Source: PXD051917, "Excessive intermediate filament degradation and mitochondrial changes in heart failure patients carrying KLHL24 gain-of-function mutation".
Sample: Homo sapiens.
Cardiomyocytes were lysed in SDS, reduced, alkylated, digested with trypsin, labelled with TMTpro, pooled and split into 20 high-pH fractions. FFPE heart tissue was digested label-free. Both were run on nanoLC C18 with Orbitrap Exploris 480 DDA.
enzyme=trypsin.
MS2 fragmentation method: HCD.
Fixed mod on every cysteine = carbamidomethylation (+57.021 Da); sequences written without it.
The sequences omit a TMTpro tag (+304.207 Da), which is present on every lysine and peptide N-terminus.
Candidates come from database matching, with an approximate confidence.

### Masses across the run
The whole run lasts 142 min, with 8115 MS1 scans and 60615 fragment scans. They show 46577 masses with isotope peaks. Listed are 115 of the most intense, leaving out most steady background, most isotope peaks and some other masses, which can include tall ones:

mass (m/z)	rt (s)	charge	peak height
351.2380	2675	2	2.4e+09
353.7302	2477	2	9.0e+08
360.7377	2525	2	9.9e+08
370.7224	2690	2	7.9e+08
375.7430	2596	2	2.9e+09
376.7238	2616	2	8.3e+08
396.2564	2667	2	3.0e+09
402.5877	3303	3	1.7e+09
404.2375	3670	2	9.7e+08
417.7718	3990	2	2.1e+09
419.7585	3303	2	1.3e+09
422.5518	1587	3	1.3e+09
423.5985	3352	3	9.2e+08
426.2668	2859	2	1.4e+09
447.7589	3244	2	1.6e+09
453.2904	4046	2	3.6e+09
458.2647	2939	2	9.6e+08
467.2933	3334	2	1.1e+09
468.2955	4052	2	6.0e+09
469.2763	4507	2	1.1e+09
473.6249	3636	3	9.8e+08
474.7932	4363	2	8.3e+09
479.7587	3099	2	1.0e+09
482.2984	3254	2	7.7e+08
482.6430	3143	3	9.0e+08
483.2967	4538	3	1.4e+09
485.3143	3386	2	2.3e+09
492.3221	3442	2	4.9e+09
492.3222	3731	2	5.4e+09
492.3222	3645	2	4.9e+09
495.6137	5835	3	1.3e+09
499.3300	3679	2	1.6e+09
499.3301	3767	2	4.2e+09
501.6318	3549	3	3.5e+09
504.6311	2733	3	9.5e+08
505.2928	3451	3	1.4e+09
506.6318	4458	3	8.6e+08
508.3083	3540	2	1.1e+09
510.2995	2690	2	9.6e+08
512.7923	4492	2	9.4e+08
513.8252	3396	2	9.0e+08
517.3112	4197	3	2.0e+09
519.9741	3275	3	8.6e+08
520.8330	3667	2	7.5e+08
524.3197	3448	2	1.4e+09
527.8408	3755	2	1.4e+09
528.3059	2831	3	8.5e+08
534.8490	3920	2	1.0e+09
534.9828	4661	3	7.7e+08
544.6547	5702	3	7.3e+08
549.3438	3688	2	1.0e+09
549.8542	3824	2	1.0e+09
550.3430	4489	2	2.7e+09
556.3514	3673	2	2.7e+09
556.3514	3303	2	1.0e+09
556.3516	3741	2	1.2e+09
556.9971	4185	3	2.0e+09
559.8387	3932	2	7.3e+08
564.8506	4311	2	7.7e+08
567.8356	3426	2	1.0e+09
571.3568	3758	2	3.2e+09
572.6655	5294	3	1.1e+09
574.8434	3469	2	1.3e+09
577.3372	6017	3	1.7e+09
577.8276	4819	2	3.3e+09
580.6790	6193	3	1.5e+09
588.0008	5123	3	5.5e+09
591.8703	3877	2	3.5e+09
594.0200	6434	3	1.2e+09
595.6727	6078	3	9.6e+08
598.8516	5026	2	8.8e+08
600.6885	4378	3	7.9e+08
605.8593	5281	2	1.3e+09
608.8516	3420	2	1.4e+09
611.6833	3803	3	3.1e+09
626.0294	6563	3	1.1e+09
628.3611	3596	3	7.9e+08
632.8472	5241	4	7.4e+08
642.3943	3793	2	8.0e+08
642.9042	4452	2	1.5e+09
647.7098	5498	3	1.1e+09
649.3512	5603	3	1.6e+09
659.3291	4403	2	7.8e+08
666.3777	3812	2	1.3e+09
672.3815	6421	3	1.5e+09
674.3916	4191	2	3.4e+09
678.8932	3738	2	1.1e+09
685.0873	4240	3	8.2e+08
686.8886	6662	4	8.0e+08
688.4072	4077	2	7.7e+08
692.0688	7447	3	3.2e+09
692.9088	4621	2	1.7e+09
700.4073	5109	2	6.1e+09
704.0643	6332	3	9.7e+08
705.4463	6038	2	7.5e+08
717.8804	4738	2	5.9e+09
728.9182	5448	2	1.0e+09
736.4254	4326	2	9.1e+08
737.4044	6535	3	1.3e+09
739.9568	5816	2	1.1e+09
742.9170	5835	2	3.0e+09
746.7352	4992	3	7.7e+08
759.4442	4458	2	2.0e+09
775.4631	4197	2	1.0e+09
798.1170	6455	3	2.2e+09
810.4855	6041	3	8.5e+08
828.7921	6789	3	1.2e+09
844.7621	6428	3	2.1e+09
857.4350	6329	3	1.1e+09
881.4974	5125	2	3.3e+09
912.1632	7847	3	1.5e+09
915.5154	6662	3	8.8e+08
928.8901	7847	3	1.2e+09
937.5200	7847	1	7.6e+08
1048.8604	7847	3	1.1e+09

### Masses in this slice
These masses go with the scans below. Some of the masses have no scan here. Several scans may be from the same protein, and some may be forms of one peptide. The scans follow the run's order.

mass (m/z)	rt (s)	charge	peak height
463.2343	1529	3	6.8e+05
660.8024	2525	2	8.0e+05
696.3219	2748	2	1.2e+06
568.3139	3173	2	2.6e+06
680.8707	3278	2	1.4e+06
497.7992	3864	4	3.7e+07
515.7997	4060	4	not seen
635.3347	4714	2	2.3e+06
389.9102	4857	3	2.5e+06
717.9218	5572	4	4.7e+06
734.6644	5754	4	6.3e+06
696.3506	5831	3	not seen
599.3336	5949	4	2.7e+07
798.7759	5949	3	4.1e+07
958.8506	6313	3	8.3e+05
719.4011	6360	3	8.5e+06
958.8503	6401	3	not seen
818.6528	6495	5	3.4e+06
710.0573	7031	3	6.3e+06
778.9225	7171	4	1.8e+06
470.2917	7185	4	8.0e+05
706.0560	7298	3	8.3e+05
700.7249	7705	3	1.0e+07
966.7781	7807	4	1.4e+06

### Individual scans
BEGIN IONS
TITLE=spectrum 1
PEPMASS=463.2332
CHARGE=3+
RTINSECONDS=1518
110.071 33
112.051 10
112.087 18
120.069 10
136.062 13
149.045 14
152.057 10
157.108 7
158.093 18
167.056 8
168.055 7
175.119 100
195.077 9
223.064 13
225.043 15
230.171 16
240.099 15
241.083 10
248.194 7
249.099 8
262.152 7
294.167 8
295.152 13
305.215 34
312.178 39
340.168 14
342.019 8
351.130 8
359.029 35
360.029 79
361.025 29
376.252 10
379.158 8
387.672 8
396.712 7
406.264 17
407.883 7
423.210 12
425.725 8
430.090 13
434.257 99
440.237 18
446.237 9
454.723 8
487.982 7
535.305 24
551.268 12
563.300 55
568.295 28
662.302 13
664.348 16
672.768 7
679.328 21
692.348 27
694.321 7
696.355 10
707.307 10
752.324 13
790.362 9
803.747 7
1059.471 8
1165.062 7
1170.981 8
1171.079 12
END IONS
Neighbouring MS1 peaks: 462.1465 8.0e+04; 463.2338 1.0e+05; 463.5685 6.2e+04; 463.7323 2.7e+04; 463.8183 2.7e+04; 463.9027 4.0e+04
Assigned peaks: 110.071 [H immonium], 112.087 [R-NH3 immonium], 157.108 [y1-H2O], 158.093 [y1-NH3], 175.119 [y1], 294.167 [y2-H2O], 295.152 [y2-NH3], 305.215 [tag ion], 312.178 [y2], 340.168 [y5-NH3²⁺], 406.264 [a1], 423.210 [y3-NH3], 434.257 [b1], 440.237 [y3], 535.305 [a2], 551.268 [y4-NH3], 563.300 [b2], 568.295 [y4], 664.348 [a3], 679.328 [y5-NH3], 692.348 [b3], 696.355 [y5]
Suggested sequence: EEEQQQHR
Chance of being right: 99%
Protein: Inner nuclear membrane protein Man1 (LEMD3, Q9Y2U8)

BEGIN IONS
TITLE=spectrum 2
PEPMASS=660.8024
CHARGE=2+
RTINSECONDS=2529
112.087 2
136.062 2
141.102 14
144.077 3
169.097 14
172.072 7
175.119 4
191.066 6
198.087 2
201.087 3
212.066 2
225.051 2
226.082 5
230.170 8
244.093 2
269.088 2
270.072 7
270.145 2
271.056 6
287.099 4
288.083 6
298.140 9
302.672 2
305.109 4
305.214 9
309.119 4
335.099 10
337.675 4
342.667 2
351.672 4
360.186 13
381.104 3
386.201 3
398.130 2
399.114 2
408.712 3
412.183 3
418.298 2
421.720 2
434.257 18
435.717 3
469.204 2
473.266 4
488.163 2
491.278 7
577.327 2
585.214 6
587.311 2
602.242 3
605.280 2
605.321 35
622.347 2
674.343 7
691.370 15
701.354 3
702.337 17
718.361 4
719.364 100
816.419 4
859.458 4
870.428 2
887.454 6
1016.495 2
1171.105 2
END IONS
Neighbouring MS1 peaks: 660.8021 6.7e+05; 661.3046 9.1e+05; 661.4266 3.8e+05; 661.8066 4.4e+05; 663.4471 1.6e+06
Assigned peaks: 141.102 [int PA-CO], 144.077 [int GN-CO], 169.097 [int PA], 172.072 [int GN], 191.066 [y2], 201.087 [int AE], 226.082 [int EN-H2O], 244.093 [int EN], 287.099 [y3-H2O], 288.083 [y3-NH3], 298.140 [int PAE], 305.109 [y3], 305.214 [tag ion], 412.183 [int NPAE], 434.257 [b1], 469.204 [int PAENG], 473.266 [b2-H2O], 488.163 [y5-NH3], 491.278 [b2], 577.327 [a3], 585.214 [y6-NH3], 587.311 [b3-H2O], 602.242 [y6], 605.321 [b3], 691.370 [a4], 701.354 [b4-H2O], 702.337 [b4-NH3], 719.364 [b4], 816.419 [b5], 859.458 [a6], 870.428 [b6-NH3], 887.454 [b6], 1016.495 [b7]
Suggested sequence: EGNNPAENGD
Chance of being right: 99%
Protein: Non-histone chromosomal protein HMG-17 (HMGN2, P05204)

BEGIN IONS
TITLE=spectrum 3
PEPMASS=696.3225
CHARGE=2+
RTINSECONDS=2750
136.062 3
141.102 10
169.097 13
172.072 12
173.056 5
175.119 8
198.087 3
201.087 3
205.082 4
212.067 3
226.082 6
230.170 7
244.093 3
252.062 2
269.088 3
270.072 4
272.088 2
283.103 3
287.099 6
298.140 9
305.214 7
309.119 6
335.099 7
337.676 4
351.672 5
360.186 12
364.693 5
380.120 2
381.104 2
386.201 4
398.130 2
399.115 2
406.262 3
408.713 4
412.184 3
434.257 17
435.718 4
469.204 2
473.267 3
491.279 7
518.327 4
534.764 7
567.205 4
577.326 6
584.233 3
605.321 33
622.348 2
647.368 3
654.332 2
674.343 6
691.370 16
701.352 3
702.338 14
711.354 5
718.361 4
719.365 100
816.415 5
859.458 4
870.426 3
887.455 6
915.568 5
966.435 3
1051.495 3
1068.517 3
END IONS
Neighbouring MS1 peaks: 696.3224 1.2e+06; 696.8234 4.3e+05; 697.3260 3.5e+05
Compared with scan 2, the neutral mass is about 71.04 Da heavier. The peaks in common include that scan's b1, b2, b3, b4, b5 and b6.
Assigned peaks: 141.102 [int PA-CO], 169.097 [int PA], 172.072 [int GN], 173.056 [int GD], 201.087 [int AE], 205.082 [y2], 244.093 [y3-H2O], 287.099 [int NGD], 298.140 [int PAE], 305.214 [tag ion], 406.262 [a1], 412.184 [int NPAE], 434.257 [b1], 469.204 [int PAENG], 473.267 [b2-H2O], 491.279 [b2], 577.326 [a3], 584.233 [int PAENGD], 605.321 [b3], 691.370 [a4], 701.352 [b4-H2O], 702.338 [b4-NH3], 719.365 [b4], 816.415 [b5], 859.458 [a6], 870.426 [b6-NH3], 887.455 [b6]
Suggested sequence: EGNNPAENGDA
Chance of being right: 99%
Protein: Non-histone chromosomal protein HMG-17 (HMGN2, P05204)

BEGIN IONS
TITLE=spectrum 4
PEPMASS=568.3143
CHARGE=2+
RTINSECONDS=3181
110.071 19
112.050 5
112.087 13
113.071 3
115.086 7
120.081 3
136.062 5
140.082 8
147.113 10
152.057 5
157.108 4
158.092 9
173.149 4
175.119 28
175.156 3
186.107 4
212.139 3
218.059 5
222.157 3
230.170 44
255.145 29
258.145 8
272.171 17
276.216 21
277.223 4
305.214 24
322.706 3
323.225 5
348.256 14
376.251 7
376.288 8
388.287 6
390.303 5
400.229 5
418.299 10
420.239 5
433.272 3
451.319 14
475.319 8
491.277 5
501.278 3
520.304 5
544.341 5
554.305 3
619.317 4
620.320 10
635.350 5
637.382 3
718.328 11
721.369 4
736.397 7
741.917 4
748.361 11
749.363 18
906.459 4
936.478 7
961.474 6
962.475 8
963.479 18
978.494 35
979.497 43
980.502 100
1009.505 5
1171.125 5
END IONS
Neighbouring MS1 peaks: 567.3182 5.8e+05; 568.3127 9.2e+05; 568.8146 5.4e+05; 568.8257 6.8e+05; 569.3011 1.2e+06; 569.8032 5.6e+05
Assigned peaks: 112.087 [R-NH3 immonium], 157.108 [y1-H2O], 158.092 [y1-NH3], 175.119 [y1], 255.145 [y2-NH3], 272.171 [y2], 305.214 [tag ion], 390.303 [a1], 400.229 [y3], 418.299 [b1], 475.319 [b2], 501.278 [y4], 635.350 [b3], 718.328 [y6], 736.397 [b4]
Suggested sequence: IGCTQPR
Chance of being right: 99%
Protein: Pre-mRNA-splicing factor ATP-dependent RNA helicase PRP16 (DHX38, Q92620) (or a close relative)

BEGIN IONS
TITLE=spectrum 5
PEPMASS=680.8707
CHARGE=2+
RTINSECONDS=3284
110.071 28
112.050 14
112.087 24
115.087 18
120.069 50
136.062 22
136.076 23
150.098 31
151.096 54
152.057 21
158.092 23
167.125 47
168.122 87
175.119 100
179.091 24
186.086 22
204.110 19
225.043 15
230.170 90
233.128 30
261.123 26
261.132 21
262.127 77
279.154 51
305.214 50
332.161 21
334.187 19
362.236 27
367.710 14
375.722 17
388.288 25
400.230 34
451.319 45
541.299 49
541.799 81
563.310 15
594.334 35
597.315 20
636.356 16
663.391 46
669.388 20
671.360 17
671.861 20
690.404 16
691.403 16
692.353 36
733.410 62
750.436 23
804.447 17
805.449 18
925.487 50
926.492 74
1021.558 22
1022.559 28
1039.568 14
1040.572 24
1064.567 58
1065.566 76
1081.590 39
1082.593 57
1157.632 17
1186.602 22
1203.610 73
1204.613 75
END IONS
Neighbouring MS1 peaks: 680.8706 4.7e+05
Assigned peaks: no assignments
Suggested sequence: unknown

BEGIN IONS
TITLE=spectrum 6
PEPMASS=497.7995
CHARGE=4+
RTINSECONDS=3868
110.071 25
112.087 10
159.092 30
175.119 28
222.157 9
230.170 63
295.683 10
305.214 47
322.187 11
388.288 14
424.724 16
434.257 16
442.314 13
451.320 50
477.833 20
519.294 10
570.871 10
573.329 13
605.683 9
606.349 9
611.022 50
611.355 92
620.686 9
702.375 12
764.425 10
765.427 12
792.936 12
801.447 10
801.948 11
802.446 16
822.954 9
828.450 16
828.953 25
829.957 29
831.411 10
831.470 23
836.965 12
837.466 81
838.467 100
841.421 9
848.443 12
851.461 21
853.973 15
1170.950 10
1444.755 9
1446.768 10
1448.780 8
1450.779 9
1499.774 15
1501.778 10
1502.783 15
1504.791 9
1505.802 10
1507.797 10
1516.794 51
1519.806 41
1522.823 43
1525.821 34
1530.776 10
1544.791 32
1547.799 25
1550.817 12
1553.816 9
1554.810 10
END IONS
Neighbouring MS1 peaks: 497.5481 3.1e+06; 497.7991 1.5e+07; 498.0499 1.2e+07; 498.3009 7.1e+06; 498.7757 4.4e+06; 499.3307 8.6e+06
Assigned peaks: 112.087 [R-NH3 immonium], 159.092 [W immonium], 295.683 [b2²⁺], 305.214 [tag ion], 424.724 [b4²⁺], 434.257 [b1], 442.314 [y2²⁺], 451.320 [y1], 477.833 [y3²⁺], 570.871 [y4²⁺], 573.329 [b2-NH3], 702.375 [b3-NH3], 831.411 [b4-NH3], 848.443 [b4]
Suggested sequence: EREEWAKK
Chance of being right: 99%
Protein: Cytochrome b-c1 complex subunit 7 (UQCRB, P14927)

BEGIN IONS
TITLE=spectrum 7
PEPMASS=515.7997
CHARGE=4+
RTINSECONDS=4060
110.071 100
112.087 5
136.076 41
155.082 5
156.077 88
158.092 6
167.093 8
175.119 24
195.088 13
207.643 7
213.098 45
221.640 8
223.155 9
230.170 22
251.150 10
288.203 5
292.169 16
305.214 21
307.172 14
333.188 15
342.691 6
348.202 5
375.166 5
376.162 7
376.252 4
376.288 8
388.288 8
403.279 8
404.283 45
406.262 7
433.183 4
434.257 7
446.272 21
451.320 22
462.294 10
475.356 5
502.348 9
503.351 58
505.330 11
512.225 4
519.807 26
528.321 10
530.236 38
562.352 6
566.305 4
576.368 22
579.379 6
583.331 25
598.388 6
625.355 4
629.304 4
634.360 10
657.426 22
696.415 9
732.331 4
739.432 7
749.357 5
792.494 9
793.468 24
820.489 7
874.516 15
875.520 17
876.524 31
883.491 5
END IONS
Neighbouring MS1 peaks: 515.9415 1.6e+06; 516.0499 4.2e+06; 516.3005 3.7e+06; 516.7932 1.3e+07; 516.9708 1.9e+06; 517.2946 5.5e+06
Assigned peaks: 110.071 [H immonium], 112.087 [R-NH3 immonium], 158.092 [y1-NH3], 175.119 [y1], 292.169 [y5²⁺], 305.214 [tag ion], 333.188 [y3], 348.202 [int PLH], 376.252 [b1], 446.272 [y4], 462.294 [b3²⁺], 519.807 [b4²⁺], 566.305 [y5-NH3], 583.331 [y5], 625.355 [b6-H2O²⁺], 634.360 [b6²⁺], 696.415 [y6], 739.432 [b8²⁺], 793.468 [y7]
Suggested sequence: AKDDQTPLHISAR
Chance of being right: 99%
Protein: Ankyrin-3 (ANK3, Q12955)

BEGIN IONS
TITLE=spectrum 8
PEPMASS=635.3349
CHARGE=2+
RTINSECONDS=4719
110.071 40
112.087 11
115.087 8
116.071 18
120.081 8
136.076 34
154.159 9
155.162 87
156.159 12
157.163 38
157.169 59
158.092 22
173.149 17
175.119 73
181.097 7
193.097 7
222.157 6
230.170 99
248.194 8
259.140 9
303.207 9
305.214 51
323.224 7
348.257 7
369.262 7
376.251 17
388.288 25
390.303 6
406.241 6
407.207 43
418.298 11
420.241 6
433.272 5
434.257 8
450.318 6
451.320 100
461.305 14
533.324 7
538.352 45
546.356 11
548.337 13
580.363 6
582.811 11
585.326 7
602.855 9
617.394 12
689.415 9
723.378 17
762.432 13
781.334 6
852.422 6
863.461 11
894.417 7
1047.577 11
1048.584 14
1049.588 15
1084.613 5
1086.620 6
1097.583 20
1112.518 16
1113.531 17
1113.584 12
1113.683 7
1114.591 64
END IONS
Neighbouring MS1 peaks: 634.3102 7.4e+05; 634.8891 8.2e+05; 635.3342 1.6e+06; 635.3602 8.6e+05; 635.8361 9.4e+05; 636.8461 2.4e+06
Assigned peaks: 112.087 [R-NH3 immonium], 158.092 [y1-NH3], 175.119 [y1], 259.140 [y2-NH3], 305.214 [tag ion], 348.257 [a1], 376.251 [b1], 407.207 [y3], 546.356 [b3], 781.334 [y7], 863.461 [b6], 894.417 [y8]
Suggested sequence: AIGMADMTR
Chance of being right: 99%
Protein: Phosphatidate phosphatase LPIN1 (LPIN1, Q14693) (or a close relative)

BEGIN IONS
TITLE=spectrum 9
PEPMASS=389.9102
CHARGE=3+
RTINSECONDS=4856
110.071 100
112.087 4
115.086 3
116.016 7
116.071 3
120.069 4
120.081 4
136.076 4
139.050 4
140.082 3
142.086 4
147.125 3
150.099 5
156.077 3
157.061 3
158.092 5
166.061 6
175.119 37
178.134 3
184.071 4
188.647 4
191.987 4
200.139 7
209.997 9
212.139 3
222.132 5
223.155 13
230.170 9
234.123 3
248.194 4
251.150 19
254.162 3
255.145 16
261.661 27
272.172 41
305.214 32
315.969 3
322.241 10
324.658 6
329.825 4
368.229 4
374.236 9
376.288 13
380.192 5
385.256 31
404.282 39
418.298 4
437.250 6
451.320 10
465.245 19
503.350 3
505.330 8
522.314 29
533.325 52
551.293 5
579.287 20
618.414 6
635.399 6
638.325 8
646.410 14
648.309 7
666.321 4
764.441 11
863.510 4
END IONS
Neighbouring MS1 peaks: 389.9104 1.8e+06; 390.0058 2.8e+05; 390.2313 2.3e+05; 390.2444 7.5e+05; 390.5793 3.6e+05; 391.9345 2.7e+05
Assigned peaks: 110.071 [H immonium], 112.087 [R-NH3 immonium], 158.092 [y1-NH3], 175.119 [y1], 223.155 [int IH-CO], 251.150 [int IH], 254.162 [y2-H2O], 255.145 [y2-NH3], 261.661 [y4²⁺], 272.172 [y2], 305.214 [tag ion], 368.229 [y3-NH3], 376.288 [a1], 380.192 [int EIH], 385.256 [y3], 404.282 [b1], 505.330 [a2], 522.314 [y4], 533.325 [b2], 618.414 [a3], 635.399 [y5], 646.410 [b3], 764.441 [y6]
Suggested sequence: VEIHLPR
Chance of being right: 99%
Protein: Phosphorylase b kinase regulatory subunit alpha, skeletal muscle isoform (PHKA1, P46020)

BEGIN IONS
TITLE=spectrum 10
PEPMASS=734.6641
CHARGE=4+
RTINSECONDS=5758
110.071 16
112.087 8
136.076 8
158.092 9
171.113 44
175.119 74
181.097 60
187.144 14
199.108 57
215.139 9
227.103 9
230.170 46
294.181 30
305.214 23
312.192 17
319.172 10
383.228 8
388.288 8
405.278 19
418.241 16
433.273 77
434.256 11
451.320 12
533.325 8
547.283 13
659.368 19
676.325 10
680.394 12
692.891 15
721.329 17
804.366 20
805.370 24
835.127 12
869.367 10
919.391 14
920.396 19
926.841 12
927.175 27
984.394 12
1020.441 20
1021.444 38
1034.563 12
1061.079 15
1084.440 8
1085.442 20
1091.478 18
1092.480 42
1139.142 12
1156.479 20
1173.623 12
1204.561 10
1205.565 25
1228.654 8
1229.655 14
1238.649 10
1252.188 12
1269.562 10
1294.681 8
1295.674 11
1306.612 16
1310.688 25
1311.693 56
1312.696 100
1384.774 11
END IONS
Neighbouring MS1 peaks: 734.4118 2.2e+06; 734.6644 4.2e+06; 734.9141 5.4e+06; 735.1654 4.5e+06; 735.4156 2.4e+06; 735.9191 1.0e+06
Assigned peaks: 112.087 [R-NH3 immonium], 136.076 [Y immonium], 158.092 [y1-NH3], 175.119 [y1], 305.214 [tag ion], 319.172 [y3], 405.278 [a1], 418.241 [y4], 433.273 [b1], 547.283 [y5], 659.368 [b3], 676.325 [y6], 692.891 [y9²⁺], 835.127 [y16³⁺], 1139.142 [y14²⁺], 1252.188 [y16²⁺], 1384.774 [y9]
Suggested sequence: QPEPTKFDYLKEEVGSR
Chance of being right: 99%
Protein: Arginine-hydroxylase NDUFAF5, mitochondrial (NDUFAF5, Q5TEU4)

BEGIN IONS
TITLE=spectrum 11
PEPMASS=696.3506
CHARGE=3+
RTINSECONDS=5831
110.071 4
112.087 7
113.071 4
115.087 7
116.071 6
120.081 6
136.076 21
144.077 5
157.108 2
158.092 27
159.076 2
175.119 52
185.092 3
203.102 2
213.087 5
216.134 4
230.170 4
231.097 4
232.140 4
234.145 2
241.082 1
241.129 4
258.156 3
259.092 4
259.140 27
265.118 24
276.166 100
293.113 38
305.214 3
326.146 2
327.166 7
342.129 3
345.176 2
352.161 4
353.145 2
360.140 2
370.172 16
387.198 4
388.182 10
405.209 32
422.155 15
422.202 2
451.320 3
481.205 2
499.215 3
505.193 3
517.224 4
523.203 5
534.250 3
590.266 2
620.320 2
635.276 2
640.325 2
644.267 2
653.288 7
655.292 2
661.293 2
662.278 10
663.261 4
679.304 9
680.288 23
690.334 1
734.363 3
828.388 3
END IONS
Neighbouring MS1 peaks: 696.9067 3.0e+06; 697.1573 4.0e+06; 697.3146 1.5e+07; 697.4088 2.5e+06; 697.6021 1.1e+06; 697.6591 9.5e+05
Assigned peaks: 112.087 [R-NH3 immonium], 136.076 [Y immonium], 157.108 [y1-H2O], 158.092 [y1-NH3], 175.119 [y1], 305.214 [tag ion], 534.250 [y4], 640.325 [b3], 690.334 [y6], 828.388 [b5]
Suggested sequence: DGYMGIGLSAQGVNMNR
Chance of being right: 60%
Not ruled out: something unlisted, probability 40%
Protein: Ran-binding protein 9 (RANBP9, Q96S59) (or a close relative), if the peptide is right

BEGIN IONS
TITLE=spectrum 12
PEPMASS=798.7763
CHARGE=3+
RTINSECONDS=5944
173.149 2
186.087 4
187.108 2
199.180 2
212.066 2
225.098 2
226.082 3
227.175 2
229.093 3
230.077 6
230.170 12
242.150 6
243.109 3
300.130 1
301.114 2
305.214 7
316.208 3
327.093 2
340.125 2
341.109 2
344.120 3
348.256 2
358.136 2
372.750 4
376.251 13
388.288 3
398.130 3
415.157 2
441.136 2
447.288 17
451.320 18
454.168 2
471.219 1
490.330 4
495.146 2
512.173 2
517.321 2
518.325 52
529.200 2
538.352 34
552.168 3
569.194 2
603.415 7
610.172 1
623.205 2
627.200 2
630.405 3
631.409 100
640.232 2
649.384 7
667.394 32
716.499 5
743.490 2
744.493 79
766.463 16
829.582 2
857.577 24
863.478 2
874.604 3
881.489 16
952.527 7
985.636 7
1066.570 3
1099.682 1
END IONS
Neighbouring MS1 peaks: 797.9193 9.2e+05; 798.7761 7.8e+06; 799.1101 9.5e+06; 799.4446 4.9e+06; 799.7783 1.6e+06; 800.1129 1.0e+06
Assigned peaks: 186.087 [int NA], 199.180 [int LL-CO], 227.175 [int LL], 229.093 [int NN], 230.077 [int ND], 242.150 [int LQ], 243.109 [int QN], 300.130 [int NNA], 301.114 [int NAD], 305.214 [tag ion], 344.120 [int NDN], 348.256 [a1], 358.136 [int QND], 376.251 [b1], 415.157 [int DNNA], 447.288 [b2], 451.320 [y1], 471.219 [int LQND], 490.330 [a3], 518.325 [b3], 538.352 [y2], 603.415 [a4], 631.409 [b4], 649.384 [y3-H2O], 667.394 [y3], 716.499 [a5], 744.493 [b5], 766.463 [y4], 829.582 [a6], 857.577 [b6], 863.478 [y5-H2O], 881.489 [y5], 952.527 [y6], 985.636 [b7], 1066.570 [y7], 1099.682 [b8]
Suggested sequence: AAALLLQNDNNADVESK
Chance of being right: 99%
Protein: Ankyrin-3 (ANK3, Q12955)

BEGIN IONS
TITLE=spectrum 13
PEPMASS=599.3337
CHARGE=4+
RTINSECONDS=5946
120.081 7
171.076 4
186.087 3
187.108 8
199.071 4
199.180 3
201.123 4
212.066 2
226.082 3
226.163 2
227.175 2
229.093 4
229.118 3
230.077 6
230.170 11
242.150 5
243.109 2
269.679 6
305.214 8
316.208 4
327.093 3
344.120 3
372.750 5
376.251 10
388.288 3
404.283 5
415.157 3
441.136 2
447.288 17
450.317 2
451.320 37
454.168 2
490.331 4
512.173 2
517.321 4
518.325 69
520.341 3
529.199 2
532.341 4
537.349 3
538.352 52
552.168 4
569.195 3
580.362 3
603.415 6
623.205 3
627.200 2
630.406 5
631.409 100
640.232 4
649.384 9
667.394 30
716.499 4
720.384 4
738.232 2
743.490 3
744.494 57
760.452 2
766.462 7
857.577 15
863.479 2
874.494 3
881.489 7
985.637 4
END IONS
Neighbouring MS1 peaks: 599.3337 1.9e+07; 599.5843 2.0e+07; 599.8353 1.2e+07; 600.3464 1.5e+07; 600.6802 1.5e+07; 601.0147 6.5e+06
The same neutral mass as scan 12, at another charge and at about the same time. The peaks in common include scan 12's b5, b6, b7, y1, y2, y3, y4 and y5.
Assigned peaks: 186.087 [int NA], 199.180 [int LL-CO], 201.123 [int VE-CO], 226.163 [y1²⁺], 227.175 [int LL], 229.093 [int NN], 229.118 [int VE], 230.077 [int ND], 242.150 [int LQ], 243.109 [int QN], 269.679 [y2²⁺], 305.214 [tag ion], 344.120 [int NDN], 376.251 [b1], 415.157 [int DNNA], 447.288 [b2], 451.320 [y1], 490.331 [a3], 518.325 [b3], 520.341 [y2-H2O], 538.352 [y2], 603.415 [a4], 631.409 [b4], 649.384 [y3-H2O], 667.394 [y3], 716.499 [a5], 744.494 [b5], 766.462 [y4], 857.577 [b6], 863.479 [y5-H2O], 881.489 [y5], 985.637 [b7]
Suggested sequence: AAALLLQNDNNADVESK
Chance of being right: 99%
Protein: Ankyrin-3 (ANK3, Q12955)

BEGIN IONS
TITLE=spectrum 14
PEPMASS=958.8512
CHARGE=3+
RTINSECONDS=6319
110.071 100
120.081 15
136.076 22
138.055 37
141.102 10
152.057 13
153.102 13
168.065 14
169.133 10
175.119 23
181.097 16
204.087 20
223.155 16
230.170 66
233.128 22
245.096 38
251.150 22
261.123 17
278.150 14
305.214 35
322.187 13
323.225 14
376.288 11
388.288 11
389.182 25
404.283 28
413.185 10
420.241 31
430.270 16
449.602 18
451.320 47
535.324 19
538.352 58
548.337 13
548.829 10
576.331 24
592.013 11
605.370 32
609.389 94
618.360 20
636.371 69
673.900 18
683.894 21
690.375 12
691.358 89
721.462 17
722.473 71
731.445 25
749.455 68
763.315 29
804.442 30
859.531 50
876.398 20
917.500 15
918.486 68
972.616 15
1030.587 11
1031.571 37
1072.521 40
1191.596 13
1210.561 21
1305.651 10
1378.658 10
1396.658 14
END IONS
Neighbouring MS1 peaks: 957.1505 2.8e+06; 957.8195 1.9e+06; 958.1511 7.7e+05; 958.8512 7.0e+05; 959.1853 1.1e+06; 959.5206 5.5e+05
Assigned peaks: 110.071 [H immonium], 223.155 [int LH-CO], 251.150 [int LH], 305.214 [tag ion], 322.187 [int ALH], 420.241 [b1], 430.270 [y5²⁺], 451.320 [y1], 538.352 [y2], 548.337 [a3], 576.331 [b3], 609.389 [y3], 691.358 [b4], 722.473 [y4], 804.442 [b5], 859.531 [y5], 918.486 [b6], 972.616 [y6], 1031.571 [b7], 1191.596 [b8], 1305.651 [b9]
Suggested sequence: N(deam)GVDINICNQNGLNALHLASK
Chance of being right: 99%
Protein: Ankyrin-3 (ANK3, Q12955)

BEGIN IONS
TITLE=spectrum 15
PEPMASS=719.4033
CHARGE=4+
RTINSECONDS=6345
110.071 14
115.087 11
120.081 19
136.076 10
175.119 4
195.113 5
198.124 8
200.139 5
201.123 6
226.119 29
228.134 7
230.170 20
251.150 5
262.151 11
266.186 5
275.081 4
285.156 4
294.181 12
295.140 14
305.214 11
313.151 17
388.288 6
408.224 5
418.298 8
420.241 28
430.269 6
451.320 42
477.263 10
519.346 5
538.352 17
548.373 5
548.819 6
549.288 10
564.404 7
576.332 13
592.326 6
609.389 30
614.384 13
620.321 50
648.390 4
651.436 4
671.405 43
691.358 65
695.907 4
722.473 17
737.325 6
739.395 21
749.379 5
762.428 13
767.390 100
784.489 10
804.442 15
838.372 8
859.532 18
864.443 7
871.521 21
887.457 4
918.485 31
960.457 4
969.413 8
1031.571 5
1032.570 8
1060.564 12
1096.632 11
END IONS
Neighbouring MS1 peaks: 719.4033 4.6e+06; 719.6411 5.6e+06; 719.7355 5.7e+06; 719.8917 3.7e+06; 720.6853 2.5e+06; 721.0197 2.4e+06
Same neutral mass as scan 14, in a different charge state and at about the same time. Shared peaks include that scan's b6, b7, y1, y2, y3, y4, y5 and y5²⁺.
Assigned peaks: 110.071 [H immonium], 285.156 [int NGL], 305.214 [tag ion], 420.241 [b1], 430.269 [y5²⁺], 451.320 [y1], 477.263 [b2], 538.352 [y2], 576.332 [b3], 609.389 [y3], 691.358 [b4], 722.473 [y4], 804.442 [b5], 859.532 [y5], 918.485 [b6], 1031.571 [b7]
Suggested sequence: N(deam)GVDINICNQNGLNALHLASK
Chance of being right: 65%
Not ruled out: something unlisted, probability 35%
Protein: Ankyrin-3 (ANK3, Q12955), if the peptide is right

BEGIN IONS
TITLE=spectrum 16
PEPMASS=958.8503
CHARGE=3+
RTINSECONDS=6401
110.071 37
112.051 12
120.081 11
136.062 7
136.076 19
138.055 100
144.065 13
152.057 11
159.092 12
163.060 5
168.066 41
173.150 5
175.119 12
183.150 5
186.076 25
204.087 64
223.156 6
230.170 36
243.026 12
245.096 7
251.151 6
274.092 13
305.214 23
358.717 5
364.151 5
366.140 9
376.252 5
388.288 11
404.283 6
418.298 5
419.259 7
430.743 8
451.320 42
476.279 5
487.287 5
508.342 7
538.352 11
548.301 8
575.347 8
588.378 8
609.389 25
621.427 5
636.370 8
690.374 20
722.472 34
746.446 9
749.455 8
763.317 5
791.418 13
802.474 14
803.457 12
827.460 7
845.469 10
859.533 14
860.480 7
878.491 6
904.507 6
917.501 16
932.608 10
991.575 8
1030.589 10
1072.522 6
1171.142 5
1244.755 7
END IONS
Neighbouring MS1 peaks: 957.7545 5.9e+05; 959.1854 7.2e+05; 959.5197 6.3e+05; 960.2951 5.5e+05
The same precursor as scan 14. A modification may sit on another residue here, which would move the fragments between the two sites. Shared peaks include scan 14's y1, y2, y3, y4 and y5.
Assigned peaks: 110.071 [H immonium], 305.214 [tag ion], 419.259 [b1], 451.320 [y1], 476.279 [b2], 538.352 [y2], 575.347 [b3], 609.389 [y3], 690.374 [b4], 722.472 [y4], 803.457 [b5], 859.533 [y5], 917.501 [b6], 1030.589 [b7]
Suggested sequence: NGVDINICNQN(deam)GLNALHLASK
Chance of being right: 60%
Not ruled out: NGVDINICN(deam)QNGLNALHLASK, probability 15%; NGVDINICNQNGLN(deam)ALHLASK, probability 10%; something unlisted, probability 15%
Protein: Ankyrin-3 (ANK3, Q12955)

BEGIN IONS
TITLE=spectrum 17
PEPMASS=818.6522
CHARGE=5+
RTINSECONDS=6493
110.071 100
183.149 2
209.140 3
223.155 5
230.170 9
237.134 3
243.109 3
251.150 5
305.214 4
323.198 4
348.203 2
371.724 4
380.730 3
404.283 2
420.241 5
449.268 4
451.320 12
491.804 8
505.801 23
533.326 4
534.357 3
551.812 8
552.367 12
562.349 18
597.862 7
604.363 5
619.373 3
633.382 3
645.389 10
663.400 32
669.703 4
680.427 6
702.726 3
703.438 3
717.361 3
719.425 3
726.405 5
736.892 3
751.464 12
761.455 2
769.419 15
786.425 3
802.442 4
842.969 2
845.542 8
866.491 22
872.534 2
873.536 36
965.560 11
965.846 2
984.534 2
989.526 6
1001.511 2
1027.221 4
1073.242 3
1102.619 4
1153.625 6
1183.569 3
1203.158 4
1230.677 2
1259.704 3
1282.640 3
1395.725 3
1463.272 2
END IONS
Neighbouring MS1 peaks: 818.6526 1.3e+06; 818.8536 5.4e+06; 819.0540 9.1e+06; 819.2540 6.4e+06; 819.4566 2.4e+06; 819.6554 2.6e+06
Assigned peaks: 110.071 [H immonium], 209.140 [int HV-CO], 223.155 [int LH-CO], 237.134 [int HV], 243.109 [int NQ], 251.150 [int LH], 305.214 [tag ion], 348.203 [int PLH], 449.268 [b2], 451.320 [y1], 505.801 [b7²⁺], 534.357 [a3], 551.812 [y7²⁺], 552.367 [y2], 562.349 [b3], 597.862 [b9²⁺], 633.382 [b10²⁺], 645.389 [b4-H2O], 663.400 [b4], 669.703 [b16³⁺], 680.427 [y3], 702.726 [b17³⁺], 726.405 [b18³⁺], 736.892 [y11²⁺], 751.464 [y4], 769.419 [b19³⁺], 786.425 [y12²⁺], 802.442 [b20³⁺], 842.969 [y13²⁺], 845.542 [a6], 866.491 [y5], 873.536 [b6], 965.560 [y6], 965.846 [y24³⁺], 989.526 [y25³⁺], 1027.221 [y26³⁺], 1102.619 [y7], 1153.625 [b19²⁺], 1203.158 [b20²⁺], 1230.677 [y9], 1259.704 [b21²⁺]
Suggested sequence: SGLTPLHLAAQEDRVNVAEVLVNQGAHVDAQTK
Chance of being right: 99%
Protein: Ankyrin-3 (ANK3, Q12955)

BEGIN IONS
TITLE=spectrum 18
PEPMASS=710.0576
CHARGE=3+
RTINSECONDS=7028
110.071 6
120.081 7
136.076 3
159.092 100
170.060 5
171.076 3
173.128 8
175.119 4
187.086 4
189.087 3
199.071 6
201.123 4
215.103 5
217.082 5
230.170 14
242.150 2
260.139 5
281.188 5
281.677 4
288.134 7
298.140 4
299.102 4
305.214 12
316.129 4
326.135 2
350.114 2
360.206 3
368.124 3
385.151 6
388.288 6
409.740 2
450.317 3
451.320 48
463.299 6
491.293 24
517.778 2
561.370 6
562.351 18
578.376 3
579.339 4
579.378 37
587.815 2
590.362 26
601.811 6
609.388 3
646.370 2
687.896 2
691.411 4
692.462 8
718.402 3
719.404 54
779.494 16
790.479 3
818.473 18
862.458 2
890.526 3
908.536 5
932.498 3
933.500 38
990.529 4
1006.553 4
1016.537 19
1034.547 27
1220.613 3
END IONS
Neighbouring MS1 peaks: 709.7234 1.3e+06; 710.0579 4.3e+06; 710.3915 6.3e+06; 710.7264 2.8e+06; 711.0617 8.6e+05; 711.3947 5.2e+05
Assigned peaks: 159.092 [W immonium], 173.128 [int SL-CO], 189.087 [int DT-CO], 199.071 [int DT-H2O], 201.123 [int SL], 215.103 [int VD], 217.082 [int DT], 242.150 [int LQ], 260.139 [int TW-CO], 281.677 [y2-NH3²⁺], 288.134 [int TW], 305.214 [tag ion], 316.129 [int WE], 451.320 [y1], 463.299 [a1], 491.293 [b1], 561.370 [y2-H2O], 562.351 [y2-NH3], 579.378 [y2], 590.362 [b2], 691.411 [a3], 692.462 [y3], 719.404 [b3], 779.494 [y4], 790.479 [a4], 818.473 [b4], 890.526 [y5-H2O], 908.536 [y5], 933.500 [b5], 1006.553 [a6], 1016.537 [b6-H2O], 1034.547 [b6]
Suggested sequence: WVEVDTWESLQK
Chance of being right: 99%
Protein: Nicotinamide/nicotinic acid mononucleotide adenylyltransferase 1 (NMNAT1, Q9HAN9)

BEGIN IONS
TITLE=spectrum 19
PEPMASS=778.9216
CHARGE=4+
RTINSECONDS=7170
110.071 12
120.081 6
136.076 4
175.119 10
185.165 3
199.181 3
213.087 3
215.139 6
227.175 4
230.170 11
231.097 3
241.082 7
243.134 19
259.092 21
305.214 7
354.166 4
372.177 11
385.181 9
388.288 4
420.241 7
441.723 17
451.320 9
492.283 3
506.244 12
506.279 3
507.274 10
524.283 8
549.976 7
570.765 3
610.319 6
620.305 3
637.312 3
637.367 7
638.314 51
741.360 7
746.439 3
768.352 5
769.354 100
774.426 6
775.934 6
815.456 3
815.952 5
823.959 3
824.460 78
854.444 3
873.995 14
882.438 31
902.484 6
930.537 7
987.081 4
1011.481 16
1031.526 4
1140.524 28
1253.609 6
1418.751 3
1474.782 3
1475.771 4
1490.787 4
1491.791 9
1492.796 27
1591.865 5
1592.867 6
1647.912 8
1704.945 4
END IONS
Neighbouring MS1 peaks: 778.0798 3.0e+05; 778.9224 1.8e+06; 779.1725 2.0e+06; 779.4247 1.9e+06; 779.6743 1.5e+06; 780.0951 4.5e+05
Assigned peaks: 110.071 [H immonium], 120.081 [F immonium], 175.119 [y1], 199.181 [int LL-CO], 215.139 [int LT], 227.175 [int LL], 231.097 [int EE-CO], 241.082 [int EE-H2O], 243.134 [int IE], 259.092 [int EE], 305.214 [tag ion], 354.166 [int IEE-H2O], 372.177 [int IEE], 420.241 [b1], 507.274 [b2], 524.283 [y4], 549.976 [y11³⁺], 610.319 [a3], 620.305 [b3-H2O], 637.367 [y5], 638.314 [b3], 741.360 [a4], 746.439 [int PSKE], 769.354 [b4], 774.426 [y6], 775.934 [y10²⁺], 815.456 [y11-H2O²⁺], 815.952 [y11-NH3²⁺], 824.460 [y11²⁺], 854.444 [a5], 873.995 [y12²⁺], 882.438 [b5], 902.484 [y7], 930.537 [y13²⁺], 987.081 [y14²⁺], 1011.481 [b6], 1031.526 [y8], 1140.524 [b7], 1253.609 [b8], 1647.912 [y11]
Suggested sequence: DSMMIEELLVPSKEQHLTFTR
Chance of being right: 99%
Protein: Ankyrin-3 (ANK3, Q12955)

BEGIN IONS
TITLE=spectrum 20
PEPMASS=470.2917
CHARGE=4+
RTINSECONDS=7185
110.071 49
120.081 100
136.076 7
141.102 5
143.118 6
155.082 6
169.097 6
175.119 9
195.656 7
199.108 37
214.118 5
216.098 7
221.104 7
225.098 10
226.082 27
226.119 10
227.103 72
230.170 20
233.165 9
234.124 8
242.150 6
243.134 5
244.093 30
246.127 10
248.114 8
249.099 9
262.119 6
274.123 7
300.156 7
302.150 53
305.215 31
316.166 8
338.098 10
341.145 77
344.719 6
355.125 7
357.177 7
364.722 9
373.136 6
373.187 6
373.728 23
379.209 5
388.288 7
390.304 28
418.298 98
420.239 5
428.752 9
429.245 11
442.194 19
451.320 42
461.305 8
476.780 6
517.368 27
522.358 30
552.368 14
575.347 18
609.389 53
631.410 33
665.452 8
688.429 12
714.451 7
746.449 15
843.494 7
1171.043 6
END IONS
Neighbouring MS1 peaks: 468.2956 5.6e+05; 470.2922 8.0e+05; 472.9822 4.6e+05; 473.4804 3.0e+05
Assigned peaks: 110.071 [H immonium], 120.081 [F immonium], 214.118 [int VN], 225.098 [int HS], 234.124 [int NF-CO], 242.150 [int LQ], 262.119 [int NF], 305.215 [tag ion], 364.722 [y4-H2O²⁺], 373.728 [y4²⁺], 379.209 [int LQH], 390.304 [a1], 418.298 [b1], 428.752 [y5-H2O²⁺], 429.245 [y5-NH3²⁺], 451.320 [y1], 517.368 [b2], 522.358 [y2], 609.389 [y3], 631.410 [b3], 746.449 [y4]
Suggested sequence: IVNFLLQHSAK
Chance of being right: 99%
Protein: Ankyrin-3 (ANK3, Q12955)

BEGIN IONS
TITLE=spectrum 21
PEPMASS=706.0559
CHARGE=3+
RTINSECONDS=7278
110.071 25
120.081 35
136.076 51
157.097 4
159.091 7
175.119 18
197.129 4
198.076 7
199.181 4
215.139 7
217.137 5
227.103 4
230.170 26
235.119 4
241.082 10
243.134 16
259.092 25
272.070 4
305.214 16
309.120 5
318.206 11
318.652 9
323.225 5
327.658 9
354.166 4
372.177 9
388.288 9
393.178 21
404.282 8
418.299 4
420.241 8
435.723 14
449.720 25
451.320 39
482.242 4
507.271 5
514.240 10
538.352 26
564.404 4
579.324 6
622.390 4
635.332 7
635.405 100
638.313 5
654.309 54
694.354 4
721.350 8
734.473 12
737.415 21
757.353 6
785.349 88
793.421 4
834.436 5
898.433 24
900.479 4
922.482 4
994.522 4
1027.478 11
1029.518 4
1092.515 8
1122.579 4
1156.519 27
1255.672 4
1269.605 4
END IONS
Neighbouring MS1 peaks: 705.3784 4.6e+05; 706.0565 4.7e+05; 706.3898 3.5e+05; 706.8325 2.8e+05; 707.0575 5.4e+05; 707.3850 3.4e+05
Assigned peaks: 197.129 [int VP], 215.139 [int IE-CO], 241.082 [int EE-H2O], 243.134 [int IE], 259.092 [int EE], 305.214 [tag ion], 318.206 [y3²⁺], 354.166 [int IEE-H2O], 372.177 [int IEE], 420.241 [b1], 451.320 [y1], 507.271 [b2], 538.352 [y2], 635.405 [y3], 654.309 [b3], 721.350 [b4-CH4SO], 734.473 [y4], 757.353 [a4], 785.349 [b4], 834.436 [b5-CH4SO], 898.433 [b5], 1027.478 [b6], 1092.515 [b7-CH4SO], 1156.519 [b7], 1269.605 [b8]
Suggested sequence: DSM(ox)MIEELLVPSK
Chance of being right: 90%
Not ruled out: DSMM(ox)IEELLVPSK, probability 5%
Too few site-determining ions to place the modification firmly.
Protein: Ankyrin-3 (ANK3, Q12955)

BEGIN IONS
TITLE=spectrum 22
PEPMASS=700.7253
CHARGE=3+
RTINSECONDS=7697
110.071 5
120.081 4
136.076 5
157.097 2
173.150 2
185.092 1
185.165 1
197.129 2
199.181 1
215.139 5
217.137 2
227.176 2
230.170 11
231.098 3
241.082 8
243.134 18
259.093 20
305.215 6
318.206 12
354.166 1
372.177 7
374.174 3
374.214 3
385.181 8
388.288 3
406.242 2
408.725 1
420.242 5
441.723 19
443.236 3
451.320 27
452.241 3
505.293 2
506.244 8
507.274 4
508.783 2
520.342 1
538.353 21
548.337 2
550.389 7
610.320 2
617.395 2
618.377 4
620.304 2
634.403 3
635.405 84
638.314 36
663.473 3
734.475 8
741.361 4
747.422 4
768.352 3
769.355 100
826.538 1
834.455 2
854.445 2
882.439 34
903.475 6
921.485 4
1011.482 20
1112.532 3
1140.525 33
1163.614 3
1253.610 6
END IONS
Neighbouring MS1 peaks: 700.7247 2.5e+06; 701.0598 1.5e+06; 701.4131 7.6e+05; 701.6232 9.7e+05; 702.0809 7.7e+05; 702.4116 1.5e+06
Relative to scan 21, the neutral mass is about 15.99 Da lighter. The peaks in common include that scan's b1, b2, y1, y2, y3, y3²⁺ and y4. Shifted by that mass: that scan's b3 to 638.314, b4 to 769.355, b5 to 882.439, b6 to 1011.482, b7 to 1140.525.
Assigned peaks: 157.097 [int PS-CO], 185.092 [int PS], 197.129 [int VP], 199.181 [int LL-CO], 215.139 [int IE-CO], 227.176 [int LL], 231.098 [int EE-CO], 241.082 [int EE-H2O], 243.134 [int IE], 259.093 [int EE], 305.215 [tag ion], 318.206 [y3²⁺], 354.166 [int IEE-H2O], 372.177 [int IEE], 374.174 [int MIE], 420.242 [b1], 451.320 [y1], 507.274 [b2], 520.342 [y2-H2O], 538.353 [y2], 610.320 [a3], 617.395 [y3-H2O], 618.377 [y3-NH3], 620.304 [b3-H2O], 635.405 [y3], 638.314 [b3], 734.475 [y4], 741.361 [a4], 769.355 [b4], 854.445 [a5], 882.439 [b5], 1011.482 [b6], 1112.532 [a7], 1140.525 [b7], 1253.610 [b8]
Suggested sequence: DSMMIEELLVPSK
Chance of being right: 99%
Protein: Ankyrin-3 (ANK3, Q12955)
Probable co-eluting peptide: EALESSLELYLVK (3+, m/z 701.41): 505.293 [b2], 550.389 [y2], 663.473 [y3], 747.422 [b4], 826.538 [y4], 834.455 [b5], 921.485 [b6], 1163.614 [b8]

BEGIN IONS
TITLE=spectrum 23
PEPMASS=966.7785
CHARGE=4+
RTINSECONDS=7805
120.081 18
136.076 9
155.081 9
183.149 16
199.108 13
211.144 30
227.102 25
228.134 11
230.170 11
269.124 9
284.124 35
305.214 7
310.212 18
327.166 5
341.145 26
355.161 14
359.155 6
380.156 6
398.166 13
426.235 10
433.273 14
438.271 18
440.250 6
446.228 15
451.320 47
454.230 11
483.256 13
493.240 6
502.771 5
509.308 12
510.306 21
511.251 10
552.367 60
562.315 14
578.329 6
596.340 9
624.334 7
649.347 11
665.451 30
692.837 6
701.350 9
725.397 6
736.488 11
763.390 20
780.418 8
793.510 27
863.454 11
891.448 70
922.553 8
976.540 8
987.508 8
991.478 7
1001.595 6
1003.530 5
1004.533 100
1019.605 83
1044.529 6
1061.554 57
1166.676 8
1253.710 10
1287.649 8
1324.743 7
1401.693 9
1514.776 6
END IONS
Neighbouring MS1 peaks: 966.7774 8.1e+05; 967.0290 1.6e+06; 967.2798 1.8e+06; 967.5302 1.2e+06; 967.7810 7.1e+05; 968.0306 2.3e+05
Assigned peaks: 120.081 [F immonium], 155.081 [int GP], 183.149 [int PL-CO], 199.108 [int PE-CO], 211.144 [int PL], 227.102 [int PE], 228.134 [int VQ], 284.124 [int GPE], 305.214 [tag ion], 310.212 [int VPL], 341.145 [int GPEG], 355.161 [int PEGA], 433.273 [b1], 438.271 [int PLVQ], 451.320 [y1], 454.230 [int PEGGI], 509.308 [int PLVQA], 510.306 [y7²⁺], 552.367 [y2], 562.315 [b2], 596.340 [int PLVQAS], 649.347 [b3], 665.451 [y3], 736.488 [y4], 763.390 [b4], 793.510 [y5], 863.454 [a5], 891.448 [b5], 922.553 [y6], 976.540 [a6], 987.508 [b6-NH3], 1001.595 [y7-H2O], 1004.533 [b6], 1019.605 [y7], 1044.529 [b7-NH3], 1061.554 [b7], 1166.676 [y8], 1253.710 [y9], 1287.649 [b9], 1324.743 [y10], 1401.693 [b11], 1514.776 [b12]
Suggested sequence: QESNQIGPEGGILSSTTVPLVQASFPEGALTK
Chance of being right: 99%
Protein: Ankyrin-3 (ANK3, Q12955)

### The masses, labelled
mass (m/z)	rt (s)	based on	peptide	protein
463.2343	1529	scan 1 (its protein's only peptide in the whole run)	EEEQQQHR	LEMD3 (rests on one peptide)
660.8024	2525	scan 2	EGNNPAENGD	HMGN2
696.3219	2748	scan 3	EGNNPAENGDA	HMGN2
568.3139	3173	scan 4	IGCTQPR	DHX38 (or a close relative)
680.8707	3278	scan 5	unknown	-
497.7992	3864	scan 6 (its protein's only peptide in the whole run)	EREEWAKK	UQCRB (rests on one peptide)
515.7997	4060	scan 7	AKDDQTPLHISAR	ANK3
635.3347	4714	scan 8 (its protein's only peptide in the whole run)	AIGMADMTR	LPIN1 (or a close relative) (rests on one peptide)
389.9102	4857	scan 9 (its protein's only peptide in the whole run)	VEIHLPR	PHKA1 (rests on one peptide)
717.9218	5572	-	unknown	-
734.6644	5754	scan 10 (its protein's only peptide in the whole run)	QPEPTKFDYLKEEVGSR	NDUFAF5 (rests on one peptide)
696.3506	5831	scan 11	DGYMGIGLSAQGVNMNR (uncertain)	RANBP9 (or a close relative), if the peptide is right
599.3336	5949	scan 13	AAALLLQNDNNADVESK	ANK3
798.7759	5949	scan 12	AAALLLQNDNNADVESK	ANK3
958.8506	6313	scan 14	N(deam)GVDINICNQNGLNALHLASK	ANK3
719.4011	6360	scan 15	N(deam)GVDINICNQNGLNALHLASK (uncertain)	ANK3, if the peptide is right
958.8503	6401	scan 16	NGVDINICNQN(deam)GLNALHLASK (uncertain)	ANK3
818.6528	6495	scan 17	SGLTPLHLAAQEDRVNVAEVLVNQGAHVDAQTK	ANK3
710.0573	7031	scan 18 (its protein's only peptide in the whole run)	WVEVDTWESLQK	NMNAT1 (rests on one peptide)
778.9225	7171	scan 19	DSMMIEELLVPSKEQHLTFTR	ANK3
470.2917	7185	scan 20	IVNFLLQHSAK	ANK3
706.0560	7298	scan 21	DSM(ox)MIEELLVPSK (site uncertain)	ANK3
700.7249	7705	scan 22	DSMMIEELLVPSK	ANK3
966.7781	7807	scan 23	QESNQIGPEGGILSSTTVPLVQASFPEGALTK	ANK3

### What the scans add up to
- Scans 2 and 3: 2 peptides of Non-histone chromosomal protein HMG-17 (HMGN2, P05204). These scans cover residues 65-75 of its 90 residues.
- Scans 7, 12, 13, 14, 16, 17, 19, 20, 21, 22 and 23: 8 peptides of Ankyrin-3 (ANK3, Q12955). These scans cover residues 63-83, 217-233, 496-508, 696-728, 745-755, 933-953 and 1142-1173 of its 4377 residues. Scan 15 may belong here too.